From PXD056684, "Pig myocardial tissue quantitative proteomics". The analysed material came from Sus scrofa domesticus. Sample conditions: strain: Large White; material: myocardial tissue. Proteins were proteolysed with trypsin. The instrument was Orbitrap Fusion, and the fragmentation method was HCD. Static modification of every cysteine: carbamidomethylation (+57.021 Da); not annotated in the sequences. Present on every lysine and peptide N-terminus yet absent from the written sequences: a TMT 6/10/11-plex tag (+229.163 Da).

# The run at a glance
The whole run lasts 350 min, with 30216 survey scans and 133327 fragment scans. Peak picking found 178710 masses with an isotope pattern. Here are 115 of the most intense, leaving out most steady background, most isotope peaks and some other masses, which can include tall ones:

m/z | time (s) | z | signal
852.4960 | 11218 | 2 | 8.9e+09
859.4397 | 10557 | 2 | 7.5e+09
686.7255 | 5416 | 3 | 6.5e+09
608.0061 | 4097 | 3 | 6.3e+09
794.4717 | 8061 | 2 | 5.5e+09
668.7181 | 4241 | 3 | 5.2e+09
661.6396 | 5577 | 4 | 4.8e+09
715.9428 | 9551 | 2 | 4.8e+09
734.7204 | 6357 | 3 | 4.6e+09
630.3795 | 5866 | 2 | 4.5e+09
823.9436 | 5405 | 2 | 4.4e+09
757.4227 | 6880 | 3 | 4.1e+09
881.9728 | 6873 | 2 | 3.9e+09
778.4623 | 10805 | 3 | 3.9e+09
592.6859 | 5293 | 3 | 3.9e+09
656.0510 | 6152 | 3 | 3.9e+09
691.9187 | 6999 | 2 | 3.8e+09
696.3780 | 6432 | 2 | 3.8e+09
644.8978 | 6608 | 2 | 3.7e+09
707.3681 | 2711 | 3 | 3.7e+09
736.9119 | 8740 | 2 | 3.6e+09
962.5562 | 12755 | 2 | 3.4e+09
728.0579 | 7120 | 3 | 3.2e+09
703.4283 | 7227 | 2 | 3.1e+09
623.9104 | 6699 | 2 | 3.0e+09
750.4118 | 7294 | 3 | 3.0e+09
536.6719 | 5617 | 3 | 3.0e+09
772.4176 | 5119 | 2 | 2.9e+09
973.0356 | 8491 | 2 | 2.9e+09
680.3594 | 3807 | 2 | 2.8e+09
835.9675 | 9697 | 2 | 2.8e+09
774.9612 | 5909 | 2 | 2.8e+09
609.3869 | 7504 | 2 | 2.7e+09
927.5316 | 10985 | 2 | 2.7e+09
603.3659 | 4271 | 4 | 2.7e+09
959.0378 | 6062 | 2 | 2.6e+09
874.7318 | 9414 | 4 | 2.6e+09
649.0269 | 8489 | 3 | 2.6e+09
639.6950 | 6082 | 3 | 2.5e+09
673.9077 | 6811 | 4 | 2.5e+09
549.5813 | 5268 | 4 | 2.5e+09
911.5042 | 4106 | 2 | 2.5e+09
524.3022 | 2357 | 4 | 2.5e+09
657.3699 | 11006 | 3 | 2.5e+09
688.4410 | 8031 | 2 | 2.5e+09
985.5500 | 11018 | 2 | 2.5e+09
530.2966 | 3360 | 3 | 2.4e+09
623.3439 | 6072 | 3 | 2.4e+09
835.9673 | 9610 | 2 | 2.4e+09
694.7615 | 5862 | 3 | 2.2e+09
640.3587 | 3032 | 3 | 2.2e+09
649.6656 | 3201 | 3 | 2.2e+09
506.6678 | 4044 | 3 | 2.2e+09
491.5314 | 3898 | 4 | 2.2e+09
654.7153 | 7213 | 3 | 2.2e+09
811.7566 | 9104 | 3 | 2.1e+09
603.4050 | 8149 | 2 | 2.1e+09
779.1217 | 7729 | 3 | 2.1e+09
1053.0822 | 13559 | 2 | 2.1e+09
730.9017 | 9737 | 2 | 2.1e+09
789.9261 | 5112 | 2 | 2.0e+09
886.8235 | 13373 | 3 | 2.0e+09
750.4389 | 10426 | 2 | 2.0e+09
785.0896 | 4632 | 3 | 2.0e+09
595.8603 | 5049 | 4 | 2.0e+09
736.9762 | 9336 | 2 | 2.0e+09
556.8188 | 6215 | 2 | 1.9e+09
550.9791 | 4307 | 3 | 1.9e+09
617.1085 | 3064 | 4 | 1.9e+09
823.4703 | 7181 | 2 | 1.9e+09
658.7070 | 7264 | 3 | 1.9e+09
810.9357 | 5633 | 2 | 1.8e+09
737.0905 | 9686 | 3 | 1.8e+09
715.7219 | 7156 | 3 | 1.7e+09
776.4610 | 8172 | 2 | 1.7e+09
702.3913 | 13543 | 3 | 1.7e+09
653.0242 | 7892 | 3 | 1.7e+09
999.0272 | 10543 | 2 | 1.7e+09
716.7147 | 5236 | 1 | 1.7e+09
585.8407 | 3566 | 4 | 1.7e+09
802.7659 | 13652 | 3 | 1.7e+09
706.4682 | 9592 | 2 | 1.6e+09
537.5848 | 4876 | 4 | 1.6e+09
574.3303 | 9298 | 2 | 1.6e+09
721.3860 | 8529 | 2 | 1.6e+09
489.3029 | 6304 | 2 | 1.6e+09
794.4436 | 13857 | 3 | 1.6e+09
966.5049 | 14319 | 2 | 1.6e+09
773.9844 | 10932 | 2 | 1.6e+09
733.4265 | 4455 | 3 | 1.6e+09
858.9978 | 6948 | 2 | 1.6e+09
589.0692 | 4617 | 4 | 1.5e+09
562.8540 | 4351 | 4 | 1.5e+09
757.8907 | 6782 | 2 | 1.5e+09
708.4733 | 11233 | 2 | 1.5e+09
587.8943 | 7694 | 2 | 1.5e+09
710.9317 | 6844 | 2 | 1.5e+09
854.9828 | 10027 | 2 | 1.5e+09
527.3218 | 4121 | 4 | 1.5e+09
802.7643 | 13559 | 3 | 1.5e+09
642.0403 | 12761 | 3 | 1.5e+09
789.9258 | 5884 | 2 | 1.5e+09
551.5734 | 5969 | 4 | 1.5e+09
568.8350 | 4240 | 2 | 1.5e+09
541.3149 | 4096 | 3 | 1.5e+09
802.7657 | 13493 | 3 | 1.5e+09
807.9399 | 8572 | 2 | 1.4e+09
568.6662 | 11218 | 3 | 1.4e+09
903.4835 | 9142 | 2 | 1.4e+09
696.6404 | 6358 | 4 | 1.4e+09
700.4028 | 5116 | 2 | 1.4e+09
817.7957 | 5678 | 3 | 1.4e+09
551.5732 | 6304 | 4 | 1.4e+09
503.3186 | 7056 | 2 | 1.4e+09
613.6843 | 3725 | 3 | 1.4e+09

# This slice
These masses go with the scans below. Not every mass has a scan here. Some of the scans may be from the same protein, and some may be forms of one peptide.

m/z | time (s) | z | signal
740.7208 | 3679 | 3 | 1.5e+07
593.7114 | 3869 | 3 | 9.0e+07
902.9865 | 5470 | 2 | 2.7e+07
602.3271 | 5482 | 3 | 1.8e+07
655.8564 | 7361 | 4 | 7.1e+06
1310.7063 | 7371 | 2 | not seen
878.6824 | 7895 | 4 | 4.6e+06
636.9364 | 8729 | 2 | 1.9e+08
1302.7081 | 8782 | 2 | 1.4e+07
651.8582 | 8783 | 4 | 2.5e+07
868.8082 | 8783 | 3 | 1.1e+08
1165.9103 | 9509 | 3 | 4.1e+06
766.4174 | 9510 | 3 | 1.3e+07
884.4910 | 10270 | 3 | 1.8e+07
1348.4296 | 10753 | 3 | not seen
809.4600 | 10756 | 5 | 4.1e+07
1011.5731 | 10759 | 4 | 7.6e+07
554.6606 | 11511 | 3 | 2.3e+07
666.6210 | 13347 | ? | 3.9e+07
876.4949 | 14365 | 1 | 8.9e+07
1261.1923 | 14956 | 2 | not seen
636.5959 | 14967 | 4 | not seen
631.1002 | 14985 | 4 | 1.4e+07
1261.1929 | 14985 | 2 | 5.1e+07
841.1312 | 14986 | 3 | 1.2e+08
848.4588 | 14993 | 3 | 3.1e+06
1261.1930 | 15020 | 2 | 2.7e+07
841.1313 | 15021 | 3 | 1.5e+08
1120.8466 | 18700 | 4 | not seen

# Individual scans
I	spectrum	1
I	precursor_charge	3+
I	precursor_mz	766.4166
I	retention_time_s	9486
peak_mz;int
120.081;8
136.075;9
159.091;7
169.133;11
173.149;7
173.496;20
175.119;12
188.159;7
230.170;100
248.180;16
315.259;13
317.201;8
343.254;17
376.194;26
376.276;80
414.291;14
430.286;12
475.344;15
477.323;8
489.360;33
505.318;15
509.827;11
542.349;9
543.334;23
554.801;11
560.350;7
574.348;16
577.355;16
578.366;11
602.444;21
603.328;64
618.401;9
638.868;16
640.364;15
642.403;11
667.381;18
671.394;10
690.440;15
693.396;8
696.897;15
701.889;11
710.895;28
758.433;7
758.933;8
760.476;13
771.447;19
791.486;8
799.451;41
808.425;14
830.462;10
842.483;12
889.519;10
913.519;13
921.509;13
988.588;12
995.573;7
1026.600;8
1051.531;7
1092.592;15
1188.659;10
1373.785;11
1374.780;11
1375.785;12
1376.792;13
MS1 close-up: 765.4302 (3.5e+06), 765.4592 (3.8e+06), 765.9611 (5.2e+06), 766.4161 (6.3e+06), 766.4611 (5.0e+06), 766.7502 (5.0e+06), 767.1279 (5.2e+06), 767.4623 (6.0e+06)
ID: SIFLTWDPPKYDGGSR - almost certain, 99%
Marked peaks: 120.081 F immonium | 136.075 Y immonium | 159.091 W immonium | 175.119 y_1 | 230.170 tag ion | 317.201 b_1 | 376.194 y_4 | 430.286 b_2 | 554.801 y_8²⁺ | 577.355 b_3 | 603.328 y_9²⁺ | 690.440 b_4 | 791.486 b_5 | 1092.592 b_7

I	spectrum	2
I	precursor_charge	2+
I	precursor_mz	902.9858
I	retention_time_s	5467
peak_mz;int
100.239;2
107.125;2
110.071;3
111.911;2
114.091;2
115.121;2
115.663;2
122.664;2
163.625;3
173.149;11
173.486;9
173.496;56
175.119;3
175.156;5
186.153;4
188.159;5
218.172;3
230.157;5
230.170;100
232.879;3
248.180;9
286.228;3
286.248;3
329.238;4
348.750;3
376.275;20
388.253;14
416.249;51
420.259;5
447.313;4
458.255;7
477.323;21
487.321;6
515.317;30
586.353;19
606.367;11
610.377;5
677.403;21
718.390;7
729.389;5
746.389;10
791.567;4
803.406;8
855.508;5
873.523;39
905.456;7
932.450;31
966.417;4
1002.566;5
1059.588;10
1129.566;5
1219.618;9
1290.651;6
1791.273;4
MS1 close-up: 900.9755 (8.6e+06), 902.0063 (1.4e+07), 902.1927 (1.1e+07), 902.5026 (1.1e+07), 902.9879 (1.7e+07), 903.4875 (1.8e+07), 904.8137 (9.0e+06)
ID: WVACGEPVAETK - almost certain, 99%
Marked peaks: 230.170 tag ion | 376.275 y_1 | 388.253 a_1 | 416.249 b_1 | 477.323 y_2 | 487.321 a_2 | 515.317 b_2 | 586.353 b_3 | 606.367 y_3 | 677.403 y_4 | 718.390 a_4 | 746.389 b_4 | 803.406 b_5 | 855.508 y_6-H2O | 873.523 y_6 | 932.450 b_6 | 1002.566 y_7 | 1059.588 y_8 | 1219.618 y_9 | 1290.651 y_10

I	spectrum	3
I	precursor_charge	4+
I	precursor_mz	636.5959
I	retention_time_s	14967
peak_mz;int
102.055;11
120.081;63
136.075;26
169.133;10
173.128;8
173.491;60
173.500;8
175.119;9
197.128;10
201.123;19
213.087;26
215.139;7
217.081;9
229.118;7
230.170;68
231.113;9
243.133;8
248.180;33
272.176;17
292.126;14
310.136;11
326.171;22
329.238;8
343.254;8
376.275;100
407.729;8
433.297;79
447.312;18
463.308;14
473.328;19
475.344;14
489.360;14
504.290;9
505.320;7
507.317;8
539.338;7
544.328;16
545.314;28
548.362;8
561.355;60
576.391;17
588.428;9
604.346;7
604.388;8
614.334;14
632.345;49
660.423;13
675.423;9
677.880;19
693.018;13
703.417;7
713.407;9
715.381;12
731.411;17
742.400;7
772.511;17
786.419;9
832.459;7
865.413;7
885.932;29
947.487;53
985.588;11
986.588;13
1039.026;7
ID: VTDSVTDLEFTVPDLVQGK and a sodium ion in place of a proton (+21.982 Da), position not fixed by the fragments - highly likely, 90%
Marked peaks: 102.055 E immonium | 120.081 F immonium | 169.133 VP-CO internal | 173.128 VT-CO internal | 197.128 VP internal | 201.123 VT internal | 215.139 LE-CO internal | 217.081 TD internal | 229.118 DL internal | 230.170 tag ion | 243.133 LE internal | 329.238 b_1 | 376.275 y_1 | 433.297 y_2 | 504.290 y_7²⁺ | 544.328 y_3-NH3 | 545.314 b_3 | 561.355 y_3 | 604.346 y_9²⁺ | 614.334 b_4-H2O | 632.345 b_4 | 660.423 y_4 | 677.880 y_10²⁺ | 703.417 a_5 | 713.407 b_5-H2O | 731.411 b_5 | 742.400 y_11²⁺ | 832.459 b_6 | 947.487 b_7

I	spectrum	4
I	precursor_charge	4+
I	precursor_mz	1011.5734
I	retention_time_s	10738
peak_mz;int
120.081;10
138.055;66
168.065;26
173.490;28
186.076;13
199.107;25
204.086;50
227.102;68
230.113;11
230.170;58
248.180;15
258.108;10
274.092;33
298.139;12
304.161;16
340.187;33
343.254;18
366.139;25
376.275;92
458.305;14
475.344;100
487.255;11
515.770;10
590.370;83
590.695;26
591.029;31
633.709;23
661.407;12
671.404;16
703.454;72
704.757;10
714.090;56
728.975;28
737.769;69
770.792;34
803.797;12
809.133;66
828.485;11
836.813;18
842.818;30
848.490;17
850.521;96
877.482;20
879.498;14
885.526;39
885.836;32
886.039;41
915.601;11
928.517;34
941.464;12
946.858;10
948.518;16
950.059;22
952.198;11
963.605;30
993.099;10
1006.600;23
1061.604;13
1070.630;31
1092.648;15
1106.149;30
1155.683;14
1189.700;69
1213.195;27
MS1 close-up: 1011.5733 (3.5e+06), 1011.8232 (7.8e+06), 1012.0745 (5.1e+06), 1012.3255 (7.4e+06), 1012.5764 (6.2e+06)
ID: LGASKPSKPTDEIQAVDTQEAPEIFLDVK - almost certain, 99%
Marked peaks: 120.081 F immonium | 199.107 PT internal | 227.102 PE internal | 230.113 TQ internal | 230.170 tag ion | 258.108 QE internal | 298.139 EAP internal | 340.187 PEI internal | 343.254 b_1 | 376.275 y_1 | 458.305 b_5²⁺ | 475.344 y_2 | 487.255 PEIF internal | 590.370 y_3 | 590.695 b_11³⁺ | 591.029 b_11³⁺ iso1 | 633.709 b_12³⁺ | 671.404 b_13³⁺ | 703.454 y_4 | 714.090 b_14³⁺ | 728.975 b_8²⁺ | 737.769 b_15³⁺ | 770.792 b_16³⁺ | 809.133 b_17³⁺ | 842.818 b_18³⁺ | 850.521 y_5 | 915.601 b_5 | 928.517 b_20³⁺ | 950.059 b_12²⁺ | 952.198 b_21³⁺ | 963.605 y_6 | 1006.600 b_13²⁺ | 1070.630 b_14²⁺ | 1092.648 y_7 | 1106.149 b_15²⁺ | 1155.683 b_16²⁺ | 1189.700 y_8 | 1213.195 b_17²⁺

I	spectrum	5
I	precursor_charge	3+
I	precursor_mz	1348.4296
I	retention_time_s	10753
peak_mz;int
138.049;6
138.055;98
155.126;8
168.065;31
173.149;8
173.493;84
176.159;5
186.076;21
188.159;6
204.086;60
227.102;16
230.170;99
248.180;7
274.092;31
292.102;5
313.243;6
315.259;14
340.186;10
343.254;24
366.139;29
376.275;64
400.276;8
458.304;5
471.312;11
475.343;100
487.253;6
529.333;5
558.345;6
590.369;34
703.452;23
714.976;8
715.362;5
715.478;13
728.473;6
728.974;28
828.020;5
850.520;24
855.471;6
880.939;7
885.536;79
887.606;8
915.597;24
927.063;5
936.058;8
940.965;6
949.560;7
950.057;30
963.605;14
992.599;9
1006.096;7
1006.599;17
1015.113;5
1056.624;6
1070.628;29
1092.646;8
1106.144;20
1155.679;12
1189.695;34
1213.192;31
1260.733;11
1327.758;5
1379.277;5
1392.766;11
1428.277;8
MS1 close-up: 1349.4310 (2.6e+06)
Same neutral mass as scan 4, at another charge and at about the same time. Recurring here: scan 4's y_1, y_2, y_3, y_4, y_5, y_6, y_7 and y_8.
ID: LGASKPSKPTDEIQAVDTQEAPEIFLDVK - almost certain, 99%
Marked peaks: 227.102 PE internal | 230.170 tag ion | 315.259 a_1 | 340.186 PEI internal | 343.254 b_1 | 376.275 y_1 | 400.276 b_2 | 458.304 b_5²⁺ | 471.312 b_3 | 475.343 y_2 | 487.253 PEIF internal | 558.345 b_4 | 590.369 y_3 | 703.452 y_4 | 715.362 PEIFLD internal | 728.974 b_8²⁺ | 828.020 b_10²⁺ | 850.520 y_5 | 855.471 PSKPTD internal | 885.536 b_11²⁺ | 887.606 a_5 | 915.597 b_5 | 950.057 b_12²⁺ | 963.605 y_6 | 1006.599 b_13²⁺ | 1070.628 b_14²⁺ | 1092.646 y_7 | 1106.144 b_15²⁺ | 1155.679 b_16²⁺ | 1189.695 y_8 | 1213.192 b_17²⁺ | 1260.733 y_9 | 1327.758 b_19²⁺

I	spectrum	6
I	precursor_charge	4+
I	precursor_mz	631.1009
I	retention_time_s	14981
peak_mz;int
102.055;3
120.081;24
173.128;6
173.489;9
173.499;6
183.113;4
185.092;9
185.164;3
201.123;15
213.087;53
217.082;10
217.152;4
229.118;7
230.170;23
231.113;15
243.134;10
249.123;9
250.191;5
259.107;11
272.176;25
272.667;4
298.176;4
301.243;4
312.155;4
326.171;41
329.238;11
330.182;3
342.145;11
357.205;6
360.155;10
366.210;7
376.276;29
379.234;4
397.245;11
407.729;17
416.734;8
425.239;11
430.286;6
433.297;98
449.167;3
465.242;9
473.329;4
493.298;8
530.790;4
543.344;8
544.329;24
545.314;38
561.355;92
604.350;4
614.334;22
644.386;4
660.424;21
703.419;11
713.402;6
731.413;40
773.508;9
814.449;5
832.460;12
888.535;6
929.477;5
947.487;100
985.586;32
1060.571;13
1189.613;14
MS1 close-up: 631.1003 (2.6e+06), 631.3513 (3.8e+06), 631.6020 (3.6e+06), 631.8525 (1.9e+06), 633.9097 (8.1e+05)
Relative to scan 3, this peptide measures about 21.98 Da lighter. Recurring here: that scan's b_3, b_5, b_6, b_7, y_1, y_2, y_3 and y_4. Moved by the same mass, divided by the ion's charge: scan 3's y_7²⁺ to 493.298.
ID: VTDSVTDLEFTVPDLVQGK - almost certain, 99%
Marked peaks: 102.055 E immonium | 120.081 F immonium | 173.128 VT-CO internal | 183.113 VT-H2O internal | 185.092 PD-CO internal | 201.123 VT internal | 213.087 PD internal | 217.082 TD internal | 217.152 y_2²⁺ | 229.118 DL internal | 230.170 tag ion | 231.113 FT-H2O internal | 243.134 LE internal | 249.123 FT internal | 272.667 y_3-NH3²⁺ | 298.176 TVP internal | 301.243 a_1 | 312.155 VPD internal | 326.171 PDL internal | 329.238 b_1 | 376.276 y_1 | 425.239 VPDL internal | 430.286 b_2 | 433.297 y_2 | 493.298 y_7²⁺ | 543.344 y_3-H2O | 544.329 y_3-NH3 | 545.314 b_3 | 561.355 y_3 | 614.334 b_4-H2O | 660.424 y_4 | 703.419 a_5 | 713.402 b_5-H2O | 731.413 b_5 | 773.508 y_5 | 814.449 b_6-H2O | 832.460 b_6 | 888.535 y_6 | 929.477 b_7-H2O | 947.487 b_7 | 985.586 y_7 | 1060.571 b_8 | 1189.613 b_9

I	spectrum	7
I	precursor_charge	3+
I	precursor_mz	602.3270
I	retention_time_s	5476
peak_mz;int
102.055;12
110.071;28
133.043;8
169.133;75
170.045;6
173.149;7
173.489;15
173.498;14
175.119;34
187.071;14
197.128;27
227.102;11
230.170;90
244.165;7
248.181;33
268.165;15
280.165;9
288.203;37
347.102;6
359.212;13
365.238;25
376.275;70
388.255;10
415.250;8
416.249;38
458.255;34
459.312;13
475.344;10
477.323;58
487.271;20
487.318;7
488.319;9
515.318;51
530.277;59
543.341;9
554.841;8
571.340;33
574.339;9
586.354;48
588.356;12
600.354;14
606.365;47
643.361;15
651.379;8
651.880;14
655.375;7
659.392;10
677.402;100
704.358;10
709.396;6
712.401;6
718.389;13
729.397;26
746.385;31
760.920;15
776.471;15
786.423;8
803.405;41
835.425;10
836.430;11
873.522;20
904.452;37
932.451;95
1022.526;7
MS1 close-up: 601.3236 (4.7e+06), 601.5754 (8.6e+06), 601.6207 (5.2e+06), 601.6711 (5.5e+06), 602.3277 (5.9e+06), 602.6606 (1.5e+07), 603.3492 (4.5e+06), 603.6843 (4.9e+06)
The same neutral mass as scan 2, in a different charge state and at about the same time. Recurring here: scan 2's b_4, b_5, b_6, y_1, y_2, y_3, y_4 and y_6.
ID: WVACGEPVAETK - almost certain, 99%
Marked peaks: 102.055 E immonium | 133.043 C(cam) immonium | 169.133 PV-CO internal | 187.071 GE internal | 197.128 PV internal | 227.102 EP internal | 230.170 tag ion | 268.165 PVA internal | 347.102 CGE internal | 376.275 y_1 | 388.255 a_1 | 416.249 b_1 | 459.312 y_2-H2O | 477.323 y_2 | 487.318 a_2 | 515.318 b_2 | 586.354 b_3 | 588.356 y_3-H2O | 606.365 y_3 | 659.392 y_4-H2O | 677.402 y_4 | 718.389 a_4 | 746.385 b_4 | 776.471 y_5 | 803.405 b_5 | 873.522 y_6 | 904.452 a_6 | 932.451 b_6

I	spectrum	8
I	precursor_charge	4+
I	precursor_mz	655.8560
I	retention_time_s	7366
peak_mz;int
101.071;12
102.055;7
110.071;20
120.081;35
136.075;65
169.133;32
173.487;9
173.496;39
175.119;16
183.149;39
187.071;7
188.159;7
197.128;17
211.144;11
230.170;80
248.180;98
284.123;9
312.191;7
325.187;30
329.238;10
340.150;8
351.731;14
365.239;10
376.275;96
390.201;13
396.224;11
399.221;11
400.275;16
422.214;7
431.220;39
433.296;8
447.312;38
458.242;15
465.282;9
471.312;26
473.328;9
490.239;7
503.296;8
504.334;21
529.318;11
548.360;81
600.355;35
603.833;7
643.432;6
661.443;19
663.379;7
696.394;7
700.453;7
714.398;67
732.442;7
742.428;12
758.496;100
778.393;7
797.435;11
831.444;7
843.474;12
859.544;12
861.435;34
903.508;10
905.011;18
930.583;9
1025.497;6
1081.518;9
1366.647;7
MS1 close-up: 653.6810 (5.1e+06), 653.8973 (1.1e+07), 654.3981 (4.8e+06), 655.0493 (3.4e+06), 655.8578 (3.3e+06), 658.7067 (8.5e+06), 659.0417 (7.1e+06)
ID: VAAENM(ox)YGVGEPVQATPITAK - almost certain, 99%
Marked peaks: 101.071 Q immonium | 102.055 E immonium | 136.075 Y immonium | 169.133 PV-CO internal | 183.149 PI-CO internal | 187.071 GE internal | 197.128 PV internal | 211.144 PI internal | 230.170 tag ion | 284.123 GEP internal | 312.191 TPI internal | 325.187 PVQ internal | 329.238 b_1 | 376.275 y_1 | 396.224 PVQA internal | 400.275 b_2 | 447.312 y_2 | 471.312 b_3 | 548.360 y_3 | 600.355 b_4 | 643.432 y_4-H2O | 661.443 y_4 | 714.398 b_5 | 758.496 y_5 | 797.435 b_6-CH4SO | 859.544 y_6 | 861.435 b_6 | 930.583 y_7 | 1081.518 b_8 | 1366.647 b_11

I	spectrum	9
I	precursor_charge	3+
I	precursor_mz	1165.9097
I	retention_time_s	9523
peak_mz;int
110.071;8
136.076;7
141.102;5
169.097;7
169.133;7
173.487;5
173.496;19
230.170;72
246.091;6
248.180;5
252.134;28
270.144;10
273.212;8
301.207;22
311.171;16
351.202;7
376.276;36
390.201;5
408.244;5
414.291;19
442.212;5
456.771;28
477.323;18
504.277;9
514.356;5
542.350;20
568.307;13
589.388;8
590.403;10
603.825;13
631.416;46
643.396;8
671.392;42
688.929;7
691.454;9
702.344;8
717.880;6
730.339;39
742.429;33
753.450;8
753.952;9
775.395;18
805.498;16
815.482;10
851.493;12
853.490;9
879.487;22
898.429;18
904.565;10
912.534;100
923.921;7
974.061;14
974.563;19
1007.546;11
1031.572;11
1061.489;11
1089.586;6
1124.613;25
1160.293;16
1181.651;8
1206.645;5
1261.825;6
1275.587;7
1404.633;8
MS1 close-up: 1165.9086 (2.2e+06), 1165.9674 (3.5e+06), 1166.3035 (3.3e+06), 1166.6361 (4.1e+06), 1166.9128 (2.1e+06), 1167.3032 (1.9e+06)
ID: CGPGEPAYVDEPVNMSAPATVPDPPENVK - highly likely, 90%
Marked peaks: 136.076 Y immonium | 230.170 tag ion | 252.134 PAT-H2O internal | 270.144 PAT internal | 311.171 PVN internal | 351.202 y_4-NH3²⁺ | 376.276 y_1 | 390.201 b_1 | 408.244 y_5²⁺ | 442.212 PVNM internal | 456.771 y_6²⁺ | 589.388 y_3 | 702.344 a_5 | 730.339 b_5 | 815.482 y_5 | 898.429 b_7 | 912.534 y_6 | 1061.489 b_8 | 1124.613 y_8 | 1206.645 y_9-NH3 | 1275.587 b_10 | 1404.633 b_11
Likely interfering peptide: ALQEAHQQALDDLQAEEDKVNTLTK/3 at m/z 1165.97, with 414.291 b_2 | 477.323 y_2 | 542.350 b_3 | 590.403 y_3 | 671.392 b_4 | 691.454 y_4 | 742.429 b_5 | 805.498 y_5 | 879.487 b_6 | 904.565 y_6 | 1007.546 b_7 | 1261.825 y_7

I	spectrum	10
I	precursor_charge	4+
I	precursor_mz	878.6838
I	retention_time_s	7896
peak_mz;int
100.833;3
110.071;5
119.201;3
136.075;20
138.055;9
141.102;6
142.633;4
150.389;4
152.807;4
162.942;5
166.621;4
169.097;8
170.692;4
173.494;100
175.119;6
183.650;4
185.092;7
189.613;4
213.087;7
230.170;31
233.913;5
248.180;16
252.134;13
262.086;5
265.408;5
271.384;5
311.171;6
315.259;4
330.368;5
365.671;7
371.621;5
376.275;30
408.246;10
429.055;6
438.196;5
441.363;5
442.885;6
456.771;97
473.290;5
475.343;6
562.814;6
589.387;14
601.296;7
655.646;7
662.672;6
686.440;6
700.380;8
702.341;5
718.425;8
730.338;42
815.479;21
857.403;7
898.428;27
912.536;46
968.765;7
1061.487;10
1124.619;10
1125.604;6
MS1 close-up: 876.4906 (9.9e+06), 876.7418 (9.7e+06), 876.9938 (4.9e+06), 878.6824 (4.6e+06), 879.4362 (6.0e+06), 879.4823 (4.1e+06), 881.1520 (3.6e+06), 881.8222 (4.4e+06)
Relative to scan 9, the neutral mass is about 16.00 Da heavier. Recurring here: that scan's b_8, y_1, y_3, y_5, y_5²⁺, y_6, y_6²⁺ and y_8.
ID: CGPGEPAYVDEPVNM(ox)SAPATVPDPPENVK - highly likely, 90%
Marked peaks: 136.075 Y immonium | 141.102 PA-CO internal | 169.097 PA internal | 185.092 PD-CO internal | 213.087 PD internal | 230.170 tag ion | 262.086 NM(ox) internal | 311.171 PVN internal | 376.275 y_1 | 408.246 y_5²⁺ | 438.196 PPEN internal | 456.771 y_6²⁺ | 475.343 y_2 | 562.814 y_8²⁺ | 589.387 y_3 | 601.296 b_4 | 702.341 a_5 | 718.425 y_4 | 730.338 b_5 | 815.479 y_5 | 898.428 b_7 | 912.536 y_6 | 1061.487 b_8 | 1124.619 y_8

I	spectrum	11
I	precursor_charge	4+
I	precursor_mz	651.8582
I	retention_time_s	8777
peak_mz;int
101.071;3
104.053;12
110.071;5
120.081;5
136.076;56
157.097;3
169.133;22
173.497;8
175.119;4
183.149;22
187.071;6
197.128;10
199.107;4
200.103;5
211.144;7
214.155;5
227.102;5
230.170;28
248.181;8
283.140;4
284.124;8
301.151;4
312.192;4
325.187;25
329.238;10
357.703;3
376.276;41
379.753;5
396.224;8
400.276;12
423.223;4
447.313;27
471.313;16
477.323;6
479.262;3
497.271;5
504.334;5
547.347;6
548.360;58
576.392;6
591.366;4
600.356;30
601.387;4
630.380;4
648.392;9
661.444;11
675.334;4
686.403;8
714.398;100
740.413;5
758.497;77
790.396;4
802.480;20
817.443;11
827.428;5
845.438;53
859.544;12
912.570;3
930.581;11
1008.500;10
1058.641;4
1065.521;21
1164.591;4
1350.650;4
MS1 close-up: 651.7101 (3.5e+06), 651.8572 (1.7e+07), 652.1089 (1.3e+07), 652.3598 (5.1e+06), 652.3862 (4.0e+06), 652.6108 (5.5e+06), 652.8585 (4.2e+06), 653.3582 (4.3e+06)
Compared with scan 8, the neutral mass is about 15.99 Da lighter. Recurring here: scan 8's b_5, y_1, y_2, y_3, y_4, y_5, y_6 and y_7. Shifted by that mass: scan 8's b_6 to 845.438, b_8 to 1065.521, b_11 to 1350.650.
ID: VAAENMYGVGEPVQATPITAK - almost certain, 99%
Marked peaks: 101.071 Q immonium | 104.053 M immonium | 136.076 Y immonium | 157.097 GV internal | 169.133 PV-CO internal | 183.149 PI-CO internal | 187.071 GE internal | 197.128 PV internal | 199.107 TP internal | 200.103 QA internal | 211.144 PI internal | 227.102 EP internal | 230.170 tag ion | 283.140 QAT-H2O internal | 284.124 GEP internal | 301.151 QAT internal | 312.192 TPI internal | 325.187 PVQ internal | 329.238 b_1 | 376.276 y_1 | 379.753 y_5²⁺ | 396.224 PVQA internal | 400.276 b_2 | 447.313 y_2 | 471.313 b_3 | 497.271 PVQAT internal | 548.360 y_3 | 600.356 b_4 | 661.444 y_4 | 686.403 a_5 | 714.398 b_5 | 758.497 y_5 | 817.443 a_6 | 827.428 b_6-H2O | 845.438 b_6 | 859.544 y_6 | 912.570 y_7-H2O | 930.581 y_7 | 1008.500 b_7 | 1058.641 y_8 | 1065.521 b_8 | 1164.591 b_9 | 1350.650 b_11

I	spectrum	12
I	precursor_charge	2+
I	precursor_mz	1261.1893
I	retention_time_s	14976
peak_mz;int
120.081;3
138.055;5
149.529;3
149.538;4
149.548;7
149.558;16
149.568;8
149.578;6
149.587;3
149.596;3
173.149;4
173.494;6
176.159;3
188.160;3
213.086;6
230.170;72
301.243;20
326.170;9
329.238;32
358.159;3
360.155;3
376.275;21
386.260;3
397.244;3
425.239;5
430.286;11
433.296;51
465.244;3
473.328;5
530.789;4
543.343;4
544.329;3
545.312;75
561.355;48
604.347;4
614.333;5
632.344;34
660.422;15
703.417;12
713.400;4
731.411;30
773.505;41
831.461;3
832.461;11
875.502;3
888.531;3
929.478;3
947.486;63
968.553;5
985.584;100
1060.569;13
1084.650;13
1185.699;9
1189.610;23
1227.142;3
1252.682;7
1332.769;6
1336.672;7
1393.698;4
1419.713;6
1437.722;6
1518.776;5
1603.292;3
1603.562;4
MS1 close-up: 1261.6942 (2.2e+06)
Same neutral mass as scan 6, at another charge and at about the same time. The peaks in common include that scan's b_9, y_1, y_2, y_3, y_4, y_5, y_6 and y_7.
ID: VTDSVTDLEFTVPDLVQGK - almost certain, 99%
Marked peaks: 120.081 F immonium | 213.086 PD internal | 230.170 tag ion | 301.243 a_1 | 326.170 PDL internal | 329.238 b_1 | 358.159 DLE internal | 376.275 y_1 | 425.239 VPDL internal | 430.286 b_2 | 433.296 y_2 | 543.343 y_3-H2O | 544.329 y_3-NH3 | 545.312 b_3 | 561.355 y_3 | 604.347 a_4 | 614.333 b_4-H2O | 632.344 b_4 | 660.422 y_4 | 703.417 a_5 | 713.400 b_5-H2O | 731.411 b_5 | 773.505 y_5 | 832.461 b_6 | 888.531 y_6 | 929.478 b_7-H2O | 947.486 b_7 | 968.553 y_7-NH3 | 985.584 y_7 | 1060.569 b_8 | 1084.650 y_8 | 1185.699 y_9 | 1189.610 b_9 | 1252.682 prec-NH3²⁺ | 1332.769 y_10 | 1336.672 b_10 | 1419.713 b_11-H2O | 1437.722 b_11 | 1518.776 b_12-H2O

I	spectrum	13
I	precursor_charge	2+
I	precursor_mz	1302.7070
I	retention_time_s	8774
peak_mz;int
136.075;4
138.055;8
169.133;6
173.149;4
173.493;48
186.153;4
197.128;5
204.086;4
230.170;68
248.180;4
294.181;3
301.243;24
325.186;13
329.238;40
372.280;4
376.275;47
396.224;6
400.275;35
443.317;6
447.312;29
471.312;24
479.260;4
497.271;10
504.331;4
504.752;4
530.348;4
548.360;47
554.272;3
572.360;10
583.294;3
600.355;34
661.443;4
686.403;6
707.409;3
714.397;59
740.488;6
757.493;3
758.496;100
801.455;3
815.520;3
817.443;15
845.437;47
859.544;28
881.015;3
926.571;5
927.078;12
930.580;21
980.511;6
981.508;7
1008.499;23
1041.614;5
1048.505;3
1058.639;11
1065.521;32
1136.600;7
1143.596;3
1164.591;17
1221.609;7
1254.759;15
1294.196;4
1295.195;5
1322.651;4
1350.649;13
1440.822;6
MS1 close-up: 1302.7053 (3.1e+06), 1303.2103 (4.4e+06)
Same neutral mass as scan 11, in a different charge state and at about the same time. The peaks in common include that scan's y_1, y_2, y_3, y_4, y_5, y_6, y_7 and y_8.
ID: VAAENMYGVGEPVQATPITAK - almost certain, 99%
Marked peaks: 136.075 Y immonium | 169.133 PV-CO internal | 197.128 PV internal | 230.170 tag ion | 301.243 a_1 | 325.186 PVQ internal | 329.238 b_1 | 372.280 a_2 | 376.275 y_1 | 396.224 PVQA internal | 400.275 b_2 | 443.317 a_3 | 447.312 y_2 | 471.312 b_3 | 497.271 PVQAT internal | 530.348 y_3-H2O | 548.360 y_3 | 572.360 a_4 | 600.355 b_4 | 661.443 y_4 | 686.403 a_5 | 714.397 b_5 | 740.488 y_5-H2O | 758.496 y_5 | 817.443 a_6 | 845.437 b_6 | 859.544 y_6 | 930.580 y_7 | 980.511 a_7 | 981.508 a_7 iso1 | 1008.499 b_7 | 1041.614 y_8-NH3 | 1058.639 y_8 | 1065.521 b_8 | 1136.600 a_9 | 1164.591 b_9 | 1221.609 b_10 | 1254.759 y_10 | 1294.196 prec-NH3²⁺ | 1322.651 a_11 | 1350.649 b_11 | 1440.822 y_12

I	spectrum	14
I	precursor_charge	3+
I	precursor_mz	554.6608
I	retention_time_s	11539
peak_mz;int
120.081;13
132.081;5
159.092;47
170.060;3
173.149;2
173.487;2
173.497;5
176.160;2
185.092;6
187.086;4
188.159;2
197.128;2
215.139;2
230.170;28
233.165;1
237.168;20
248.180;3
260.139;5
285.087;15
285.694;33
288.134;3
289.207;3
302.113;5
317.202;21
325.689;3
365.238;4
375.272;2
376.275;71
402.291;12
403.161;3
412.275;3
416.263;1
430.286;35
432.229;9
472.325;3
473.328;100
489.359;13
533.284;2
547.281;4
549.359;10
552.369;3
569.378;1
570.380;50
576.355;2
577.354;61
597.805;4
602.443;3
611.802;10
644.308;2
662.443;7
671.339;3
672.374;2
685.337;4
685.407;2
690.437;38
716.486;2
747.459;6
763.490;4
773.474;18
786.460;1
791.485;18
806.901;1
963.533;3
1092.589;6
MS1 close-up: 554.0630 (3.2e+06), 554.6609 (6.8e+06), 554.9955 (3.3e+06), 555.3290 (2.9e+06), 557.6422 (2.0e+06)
Compared with scan 1, this peptide measures about 635.27 Da lighter. The peaks in common include that scan's b_1, b_2, b_3, b_4, b_5 and b_7. Moved by the same mass, divided by the ion's charge: scan 1's y_8²⁺ to 237.168 (y_2²⁺ here), y_9²⁺ to 285.694 (y_3²⁺ here).
ID: SIFLTWDPPK - almost certain, 99%
Marked peaks: 120.081 F immonium | 159.092 W immonium | 197.128 LT-H2O internal | 215.139 LT internal | 230.170 tag ion | 237.168 y_2²⁺ | 260.139 TW-CO internal | 285.694 y_3²⁺ | 288.134 TW internal | 289.207 a_1 | 302.113 WD internal | 317.202 b_1 | 376.275 y_1 | 402.291 a_2 | 403.161 TWD internal | 412.275 b_2-H2O | 430.286 b_2 | 473.328 y_2 | 549.359 a_3 | 552.369 y_3-H2O | 570.380 y_3 | 577.354 b_3 | 662.443 a_4 | 685.407 y_4 | 690.437 b_4 | 763.490 a_5 | 773.474 b_5-H2O | 791.485 b_5 | 1092.589 b_7

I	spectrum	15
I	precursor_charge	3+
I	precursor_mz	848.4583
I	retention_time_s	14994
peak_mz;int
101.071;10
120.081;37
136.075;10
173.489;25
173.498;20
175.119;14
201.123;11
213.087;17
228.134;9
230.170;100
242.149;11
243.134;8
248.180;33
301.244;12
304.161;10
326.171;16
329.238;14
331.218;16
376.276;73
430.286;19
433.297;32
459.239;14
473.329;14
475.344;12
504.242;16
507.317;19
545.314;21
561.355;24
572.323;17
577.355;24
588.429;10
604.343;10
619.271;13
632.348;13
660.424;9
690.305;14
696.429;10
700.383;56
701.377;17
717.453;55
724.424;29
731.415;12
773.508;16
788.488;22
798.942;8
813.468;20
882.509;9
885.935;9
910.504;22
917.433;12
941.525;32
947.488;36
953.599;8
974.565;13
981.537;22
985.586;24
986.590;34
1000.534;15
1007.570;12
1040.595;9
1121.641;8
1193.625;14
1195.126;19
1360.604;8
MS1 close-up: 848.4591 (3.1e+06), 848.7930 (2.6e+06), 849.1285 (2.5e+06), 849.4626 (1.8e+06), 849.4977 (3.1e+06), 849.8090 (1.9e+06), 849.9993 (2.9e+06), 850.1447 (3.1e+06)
Same neutral mass as scan 3, at another charge and at about the same time. Recurring here: scan 3's b_4, b_5, b_7, y_1, y_2, y_3, y_4 and y_9²⁺.
ID: VTDSVTDLEFTVPDLVQGK with a sodium ion in place of a proton (+21.982 Da); the site is not settled - highly likely, 90%
Marked peaks: 101.071 Q immonium | 120.081 F immonium | 230.170 tag ion | 301.244 a_1 | 329.238 b_1 | 376.276 y_1 | 430.286 b_2 | 433.297 y_2 | 545.314 b_3 | 561.355 y_3 | 604.343 y_9²⁺ | 632.348 b_4 | 660.424 y_4 | 731.415 b_5 | 773.508 y_5 | 798.942 y_12²⁺ | 947.488 b_7 | 1007.570 y_7

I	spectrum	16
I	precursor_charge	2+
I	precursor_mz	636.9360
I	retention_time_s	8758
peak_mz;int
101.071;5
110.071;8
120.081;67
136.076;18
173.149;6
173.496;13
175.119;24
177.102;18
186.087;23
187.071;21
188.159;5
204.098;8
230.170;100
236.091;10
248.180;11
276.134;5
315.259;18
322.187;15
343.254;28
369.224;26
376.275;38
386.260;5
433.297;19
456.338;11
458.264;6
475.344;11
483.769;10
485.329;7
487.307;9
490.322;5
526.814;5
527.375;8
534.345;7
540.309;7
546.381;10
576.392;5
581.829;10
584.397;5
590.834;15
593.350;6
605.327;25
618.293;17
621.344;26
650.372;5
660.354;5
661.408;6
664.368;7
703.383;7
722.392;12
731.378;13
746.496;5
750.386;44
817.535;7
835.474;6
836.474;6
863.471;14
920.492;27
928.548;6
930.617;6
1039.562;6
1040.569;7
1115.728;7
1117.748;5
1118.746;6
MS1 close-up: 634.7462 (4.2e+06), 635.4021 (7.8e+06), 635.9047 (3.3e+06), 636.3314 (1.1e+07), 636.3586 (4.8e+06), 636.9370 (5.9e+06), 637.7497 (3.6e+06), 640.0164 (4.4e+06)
ID: LLAGLTVK - almost certain, 99%
Marked peaks: 230.170 tag ion | 315.259 a_1 | 343.254 b_1 | 376.275 y_1 | 456.338 b_2 | 475.344 y_2 | 527.375 b_3 | 576.392 y_3 | 584.397 b_4 | 746.496 y_5 | 817.535 y_6 | 930.617 y_7

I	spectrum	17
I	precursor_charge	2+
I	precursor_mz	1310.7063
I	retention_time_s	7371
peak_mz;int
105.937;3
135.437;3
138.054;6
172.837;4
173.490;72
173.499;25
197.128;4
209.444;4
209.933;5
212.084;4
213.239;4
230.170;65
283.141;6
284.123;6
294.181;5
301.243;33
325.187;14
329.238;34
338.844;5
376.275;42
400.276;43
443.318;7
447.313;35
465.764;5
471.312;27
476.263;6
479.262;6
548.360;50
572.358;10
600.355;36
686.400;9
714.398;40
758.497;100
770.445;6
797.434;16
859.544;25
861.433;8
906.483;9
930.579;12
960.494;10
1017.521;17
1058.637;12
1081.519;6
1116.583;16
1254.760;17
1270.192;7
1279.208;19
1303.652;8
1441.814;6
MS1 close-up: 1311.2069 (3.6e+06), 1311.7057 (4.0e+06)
The same neutral mass as scan 8, in a different charge state and at about the same time. Recurring here: scan 8's b_6, b_8, y_1, y_2, y_3, y_5, y_6 and y_7.
ID: VAAENM(ox)YGVGEPVQATPITAK - almost certain, 99%
Marked peaks: 197.128 PV internal | 230.170 tag ion | 284.123 GEP internal | 301.243 a_1 | 325.187 PVQ internal | 329.238 b_1 | 376.275 y_1 | 400.276 b_2 | 443.318 a_3 | 447.313 y_2 | 471.312 b_3 | 548.360 y_3 | 572.358 a_4 | 600.355 b_4 | 686.400 a_5 | 714.398 b_5 | 758.497 y_5 | 770.445 y_13²⁺ | 797.434 b_6-CH4SO | 859.544 y_6 | 861.433 b_6 | 930.579 y_7 | 960.494 b_7-CH4SO | 1017.521 b_8-CH4SO | 1058.637 y_8 | 1081.519 b_8 | 1116.583 b_9-CH4SO | 1254.760 y_10

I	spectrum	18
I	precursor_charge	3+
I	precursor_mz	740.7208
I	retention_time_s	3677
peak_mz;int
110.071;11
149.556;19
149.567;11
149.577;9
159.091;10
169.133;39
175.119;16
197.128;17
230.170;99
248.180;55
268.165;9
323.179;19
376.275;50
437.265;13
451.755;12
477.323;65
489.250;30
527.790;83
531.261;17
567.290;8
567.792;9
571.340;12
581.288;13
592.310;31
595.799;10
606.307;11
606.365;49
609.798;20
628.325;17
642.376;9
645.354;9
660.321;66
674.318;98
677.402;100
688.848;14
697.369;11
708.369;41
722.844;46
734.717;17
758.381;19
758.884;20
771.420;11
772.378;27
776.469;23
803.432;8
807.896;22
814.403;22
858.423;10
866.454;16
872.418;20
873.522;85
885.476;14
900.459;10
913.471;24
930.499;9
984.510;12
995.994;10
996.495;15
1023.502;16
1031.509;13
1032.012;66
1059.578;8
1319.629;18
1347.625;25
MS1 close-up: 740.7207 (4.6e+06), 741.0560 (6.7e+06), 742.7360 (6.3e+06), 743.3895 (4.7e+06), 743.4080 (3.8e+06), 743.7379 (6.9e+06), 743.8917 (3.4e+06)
Relative to scan 7, this peptide measures about 415.18 Da heavier. The peaks in common include that scan's y_1, y_2, y_3, y_4, y_5 and y_6. Shifted by that mass: that scan's b_2 to 930.499 (b_6 here), b_6 to 1347.625 (b_10 here).
ID: GSDRWVACGEPVAETK - almost certain, 99%
Marked peaks: 159.091 W immonium | 169.133 PV-CO internal | 197.128 PV internal | 230.170 tag ion | 268.165 PVA internal | 323.179 b_4²⁺ | 376.275 y_1 | 437.265 y_6²⁺ | 477.323 y_2 | 489.250 b_3 | 581.288 b_8²⁺ | 606.365 y_3 | 609.798 b_9²⁺ | 628.325 b_4-NH3 | 645.354 b_4 | 674.318 b_10²⁺ | 677.402 y_4 | 722.844 b_11²⁺ | 734.717 prec-H2O³⁺ | 772.378 b_12²⁺ | 776.469 y_5 | 807.896 b_13²⁺ | 814.403 b_5-NH3 | 866.454 y_13²⁺ | 872.418 b_14²⁺ | 873.522 y_6 | 913.471 b_6-NH3 | 930.499 b_6 | 984.510 b_7-NH3 | 1059.578 y_8 | 1319.629 a_10 | 1347.625 b_10

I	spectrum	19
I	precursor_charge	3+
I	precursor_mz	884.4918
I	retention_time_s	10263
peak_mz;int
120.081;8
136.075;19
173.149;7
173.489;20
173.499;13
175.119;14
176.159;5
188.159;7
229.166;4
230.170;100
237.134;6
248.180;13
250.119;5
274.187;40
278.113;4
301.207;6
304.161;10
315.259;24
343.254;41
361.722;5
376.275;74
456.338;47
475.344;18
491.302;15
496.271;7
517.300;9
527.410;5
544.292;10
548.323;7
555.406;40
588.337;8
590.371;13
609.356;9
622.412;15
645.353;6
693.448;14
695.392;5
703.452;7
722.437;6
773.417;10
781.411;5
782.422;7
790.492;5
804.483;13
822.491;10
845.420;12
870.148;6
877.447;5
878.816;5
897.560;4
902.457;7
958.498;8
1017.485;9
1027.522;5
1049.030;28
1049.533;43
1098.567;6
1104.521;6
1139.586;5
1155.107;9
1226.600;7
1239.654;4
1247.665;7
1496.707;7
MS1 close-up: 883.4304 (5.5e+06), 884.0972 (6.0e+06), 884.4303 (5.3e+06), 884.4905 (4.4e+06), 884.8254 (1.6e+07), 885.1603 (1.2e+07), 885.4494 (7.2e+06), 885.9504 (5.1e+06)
ID: ILVPSTGYPRPTATWSFGDK - highly likely, 90%
Marked peaks: 120.081 F immonium | 136.075 Y immonium | 230.170 tag ion | 315.259 a_1 | 343.254 b_1 | 376.275 y_1 | 456.338 b_2 | 491.302 y_2 | 527.410 a_3 | 548.323 y_3 | 555.406 b_3 | 695.392 y_4 | 782.422 y_5 | 878.816 prec-NH3³⁺ | 897.560 b_7 | 1049.030 y_17²⁺ | 1049.533 y_17²⁺ iso1 | 1098.567 y_18²⁺ | 1155.107 y_19²⁺
Likely interfering peptide: AQDTAELFFEDVR/2 at m/z 885.45, with 175.119 y_1 | 274.187 y_2 | 544.292 b_3 | 845.420 b_6 | 958.498 b_7 | 1226.600 y_10 | 1496.707 b_11

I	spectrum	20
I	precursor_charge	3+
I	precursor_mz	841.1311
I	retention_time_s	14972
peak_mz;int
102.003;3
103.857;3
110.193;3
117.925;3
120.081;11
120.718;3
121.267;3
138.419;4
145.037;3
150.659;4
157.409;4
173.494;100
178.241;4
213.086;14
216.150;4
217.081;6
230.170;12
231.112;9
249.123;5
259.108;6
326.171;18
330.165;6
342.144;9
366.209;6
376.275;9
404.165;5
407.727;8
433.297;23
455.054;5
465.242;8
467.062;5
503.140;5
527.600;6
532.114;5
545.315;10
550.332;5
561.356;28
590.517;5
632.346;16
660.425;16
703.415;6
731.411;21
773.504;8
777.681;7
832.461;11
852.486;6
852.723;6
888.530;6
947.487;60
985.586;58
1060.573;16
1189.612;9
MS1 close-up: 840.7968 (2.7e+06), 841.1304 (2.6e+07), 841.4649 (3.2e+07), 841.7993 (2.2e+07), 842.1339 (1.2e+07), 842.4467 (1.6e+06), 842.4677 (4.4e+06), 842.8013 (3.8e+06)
The same neutral mass as scan 6, in a different charge state and at about the same time. The peaks in common include scan 6's b_9, y_1, y_2, y_3, y_4, y_5, y_6 and y_7.
ID: VTDSVTDLEFTVPDLVQGK - almost certain, 99%
Marked peaks: 120.081 F immonium | 213.086 PD internal | 217.081 TD internal | 230.170 tag ion | 231.112 FT-H2O internal | 249.123 FT internal | 326.171 PDL internal | 330.165 TDL internal | 376.275 y_1 | 433.297 y_2 | 545.315 b_3 | 561.356 y_3 | 632.346 b_4 | 660.425 y_4 | 703.415 a_5 | 731.411 b_5 | 773.504 y_5 | 832.461 b_6 | 888.530 y_6 | 947.487 b_7 | 985.586 y_7 | 1060.573 b_8 | 1189.612 b_9

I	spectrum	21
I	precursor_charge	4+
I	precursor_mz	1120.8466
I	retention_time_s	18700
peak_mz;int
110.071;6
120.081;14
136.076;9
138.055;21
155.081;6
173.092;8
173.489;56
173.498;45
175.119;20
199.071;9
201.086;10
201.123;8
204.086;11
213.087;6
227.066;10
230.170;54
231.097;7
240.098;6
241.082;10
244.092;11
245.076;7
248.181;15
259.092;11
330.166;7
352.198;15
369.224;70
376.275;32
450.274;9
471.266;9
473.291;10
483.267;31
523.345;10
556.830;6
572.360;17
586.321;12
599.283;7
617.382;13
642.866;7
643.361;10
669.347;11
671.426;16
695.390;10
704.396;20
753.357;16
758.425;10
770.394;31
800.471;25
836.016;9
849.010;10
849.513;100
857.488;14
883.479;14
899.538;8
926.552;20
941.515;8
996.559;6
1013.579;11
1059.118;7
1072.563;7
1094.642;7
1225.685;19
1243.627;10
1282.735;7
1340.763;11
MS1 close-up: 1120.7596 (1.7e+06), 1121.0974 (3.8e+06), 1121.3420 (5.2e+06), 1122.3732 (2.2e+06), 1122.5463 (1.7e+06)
ID: ATAVVEVNVLDKPGPPAAFDITEVTNESCLLTWNPPR via the M+1 peak - almost certain, 98%
Marked peaks: 120.081 F immonium | 155.081 PG internal | 173.092 TA internal | 175.119 y_1 | 201.123 VT internal | 213.087 TE-H2O internal | 230.170 tag ion | 231.097 TE internal | 244.092 NE internal | 330.166 DIT internal | 352.198 y_3-NH3 | 369.224 y_3 | 473.291 b_3 | 483.267 y_4 | 572.360 b_4 | 599.283 PPAAFD internal | 669.347 y_5 | 671.426 b_5 | 770.394 y_6 | 800.471 b_6 | 849.513 b_12²⁺ | 883.479 y_7 | 899.538 b_7 | 926.552 b_14²⁺ | 996.559 y_8 | 1013.579 b_8 | 1059.118 b_17²⁺ | 1094.642 b_18²⁺ | 1225.685 b_20²⁺ | 1243.627 y_10 | 1340.763 b_11

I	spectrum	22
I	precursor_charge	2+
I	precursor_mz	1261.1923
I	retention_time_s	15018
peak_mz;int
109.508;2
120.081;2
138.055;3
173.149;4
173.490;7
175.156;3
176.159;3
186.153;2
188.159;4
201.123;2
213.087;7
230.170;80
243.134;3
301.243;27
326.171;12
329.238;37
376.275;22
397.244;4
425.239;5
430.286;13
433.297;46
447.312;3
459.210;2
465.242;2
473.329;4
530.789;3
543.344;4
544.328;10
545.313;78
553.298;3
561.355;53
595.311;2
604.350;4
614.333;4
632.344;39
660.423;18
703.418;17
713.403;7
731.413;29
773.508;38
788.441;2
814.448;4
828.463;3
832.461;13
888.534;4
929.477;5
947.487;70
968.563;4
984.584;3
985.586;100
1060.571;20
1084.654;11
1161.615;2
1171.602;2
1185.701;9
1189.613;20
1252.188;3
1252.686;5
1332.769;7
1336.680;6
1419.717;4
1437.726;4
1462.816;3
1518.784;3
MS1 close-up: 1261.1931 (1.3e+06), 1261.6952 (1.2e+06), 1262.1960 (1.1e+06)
Same neutral mass as scan 20, at another charge. Recurring here: that scan's b_9, y_1, y_2, y_3, y_4, y_5, y_6 and y_7.
ID: VTDSVTDLEFTVPDLVQGK - almost certain, 99%
Marked peaks: 120.081 F immonium | 201.123 VT internal | 213.087 PD internal | 230.170 tag ion | 243.134 LE internal | 301.243 a_1 | 326.171 PDL internal | 329.238 b_1 | 376.275 y_1 | 425.239 VPDL internal | 430.286 b_2 | 433.297 y_2 | 459.210 TDLE internal | 543.344 y_3-H2O | 544.328 y_3-NH3 | 545.313 b_3 | 553.298 PDLVQ internal | 561.355 y_3 | 604.350 a_4 | 614.333 b_4-H2O | 632.344 b_4 | 660.423 y_4 | 703.418 a_5 | 713.403 b_5-H2O | 731.413 b_5 | 773.508 y_5 | 814.448 b_6-H2O | 832.461 b_6 | 888.534 y_6 | 929.477 b_7-H2O | 947.487 b_7 | 968.563 y_7-NH3 | 985.586 y_7 | 1060.571 b_8 | 1084.654 y_8 | 1161.615 a_9 | 1171.602 b_9-H2O | 1185.701 y_9 | 1189.613 b_9 | 1252.188 prec-H2O²⁺ | 1252.686 prec-NH3²⁺ | 1332.769 y_10 | 1336.680 b_10 | 1419.717 b_11-H2O | 1437.726 b_11 | 1518.784 b_12-H2O

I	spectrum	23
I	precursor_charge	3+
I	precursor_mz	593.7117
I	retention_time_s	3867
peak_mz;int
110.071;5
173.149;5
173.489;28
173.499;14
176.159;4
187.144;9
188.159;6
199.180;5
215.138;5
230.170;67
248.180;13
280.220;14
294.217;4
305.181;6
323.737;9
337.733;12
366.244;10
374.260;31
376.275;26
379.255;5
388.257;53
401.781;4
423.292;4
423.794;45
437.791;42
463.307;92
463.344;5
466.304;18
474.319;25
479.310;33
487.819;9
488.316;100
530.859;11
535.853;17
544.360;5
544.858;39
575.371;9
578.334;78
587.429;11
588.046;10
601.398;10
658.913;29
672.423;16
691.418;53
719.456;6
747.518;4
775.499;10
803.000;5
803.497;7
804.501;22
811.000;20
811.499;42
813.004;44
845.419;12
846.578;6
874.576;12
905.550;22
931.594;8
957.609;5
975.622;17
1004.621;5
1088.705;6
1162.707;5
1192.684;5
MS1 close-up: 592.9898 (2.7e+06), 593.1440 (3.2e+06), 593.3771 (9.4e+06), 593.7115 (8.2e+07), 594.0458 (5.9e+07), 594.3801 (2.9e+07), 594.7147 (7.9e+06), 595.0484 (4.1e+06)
ID: KSTVTIIDSK - almost certain, 99%
Marked peaks: 187.144 TI-CO internal | 215.138 TI internal | 230.170 tag ion | 294.217 b_1²⁺ | 337.733 b_2²⁺ | 376.275 y_1 | 379.255 b_3-H2O²⁺ | 388.257 b_3²⁺ | 437.791 b_4²⁺ | 463.307 y_2 | 479.310 b_5-H2O²⁺ | 488.316 b_5²⁺ | 535.853 b_6-H2O²⁺ | 544.858 b_6²⁺ | 578.334 y_3 | 587.429 b_1 | 601.398 b_7²⁺ | 658.913 b_8²⁺ | 691.418 y_4 | 747.518 a_3 | 804.501 y_5 | 846.578 a_4 | 874.576 b_4 | 905.550 y_6 | 957.609 b_5-H2O | 975.622 b_5 | 1004.621 y_7 | 1088.705 b_6

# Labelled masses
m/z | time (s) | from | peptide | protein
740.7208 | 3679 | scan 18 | GSDRWVACGEPVAETK | Titin (A0A8D1CN76)
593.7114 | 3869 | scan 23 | KSTVTIIDSK | Titin (A0A8D1CN76)
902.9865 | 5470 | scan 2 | WVACGEPVAETK | Titin (A0A8D1CN76)
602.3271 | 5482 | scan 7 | WVACGEPVAETK | Titin (A0A8D1CN76)
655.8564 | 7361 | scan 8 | VAAENM(ox)YGVGEPVQATPITAK | Titin (A0A8D1CN76)
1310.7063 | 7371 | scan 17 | VAAENM(ox)YGVGEPVQATPITAK | Titin (A0A8D1CN76)
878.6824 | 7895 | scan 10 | CGPGEPAYVDEPVNM(ox)SAPATVPDPPENVK | Titin (A0A8D1CN76)
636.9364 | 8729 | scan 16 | LLAGLTVK | Titin (A0A8D1CN76)
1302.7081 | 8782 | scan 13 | VAAENMYGVGEPVQATPITAK | Titin (A0A8D1CN76)
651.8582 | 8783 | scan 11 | VAAENMYGVGEPVQATPITAK | Titin (A0A8D1CN76)
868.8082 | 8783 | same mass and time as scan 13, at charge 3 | VAAENMYGVGEPVQATPITAK | Titin (A0A8D1CN76)
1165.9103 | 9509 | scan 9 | CGPGEPAYVDEPVNMSAPATVPDPPENVK | Titin (A0A8D1CN76)
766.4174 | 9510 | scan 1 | SIFLTWDPPKYDGGSR | Titin (A0A8D1CN76)
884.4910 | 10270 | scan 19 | ILVPSTGYPRPTATWSFGDK | Titin (A0A8D1CN76)
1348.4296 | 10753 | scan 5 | LGASKPSKPTDEIQAVDTQEAPEIFLDVK | Titin (A0A8D1CN76)
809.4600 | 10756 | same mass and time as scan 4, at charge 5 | LGASKPSKPTDEIQAVDTQEAPEIFLDVK | Titin (A0A8D1CN76)
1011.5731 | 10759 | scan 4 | LGASKPSKPTDEIQAVDTQEAPEIFLDVK | Titin (A0A8D1CN76)
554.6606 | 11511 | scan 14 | SIFLTWDPPK | Titin (A0A8D1CN76)
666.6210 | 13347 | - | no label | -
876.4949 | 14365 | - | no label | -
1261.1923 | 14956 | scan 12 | VTDSVTDLEFTVPDLVQGK | Titin (A0A8D1CN76)
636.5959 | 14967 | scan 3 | VTDSVTDLEFTVPDLVQGK + a sodium ion in place of a proton (+21.982 Da) (site open) | Titin (A0A8D1CN76)
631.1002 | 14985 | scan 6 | VTDSVTDLEFTVPDLVQGK | Titin (A0A8D1CN76)
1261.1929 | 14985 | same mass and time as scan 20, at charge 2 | VTDSVTDLEFTVPDLVQGK | Titin (A0A8D1CN76)
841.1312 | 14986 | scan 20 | VTDSVTDLEFTVPDLVQGK | Titin (A0A8D1CN76)
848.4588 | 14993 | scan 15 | VTDSVTDLEFTVPDLVQGK with a sodium ion in place of a proton (+21.982 Da); the site is not settled | Titin (A0A8D1CN76)
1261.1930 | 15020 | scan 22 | VTDSVTDLEFTVPDLVQGK | Titin (A0A8D1CN76)
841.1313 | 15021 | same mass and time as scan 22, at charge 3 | VTDSVTDLEFTVPDLVQGK | Titin (A0A8D1CN76)
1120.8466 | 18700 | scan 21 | ATAVVEVNVLDKPGPPAAFDITEVTNESCLLTWNPPR via the M+1 peak | Titin (A0A8D1CN76)

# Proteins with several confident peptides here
- Scans 1, 2, 3, 4, 5, 6, 7, 8, 9, 10, 11, 12, 13, 14, 15, 16, 17, 18, 19, 20, 21, 22 and 23: 12 peptides of Titin (A0A8D1CN76). These scans cover residues 7011-7030, 7134-7152, 7164-7192, 7200-7215, 7227-7242, 7264-7300, 7342-7351, 7369-7405 and 7454-7474 of its 27023 residues.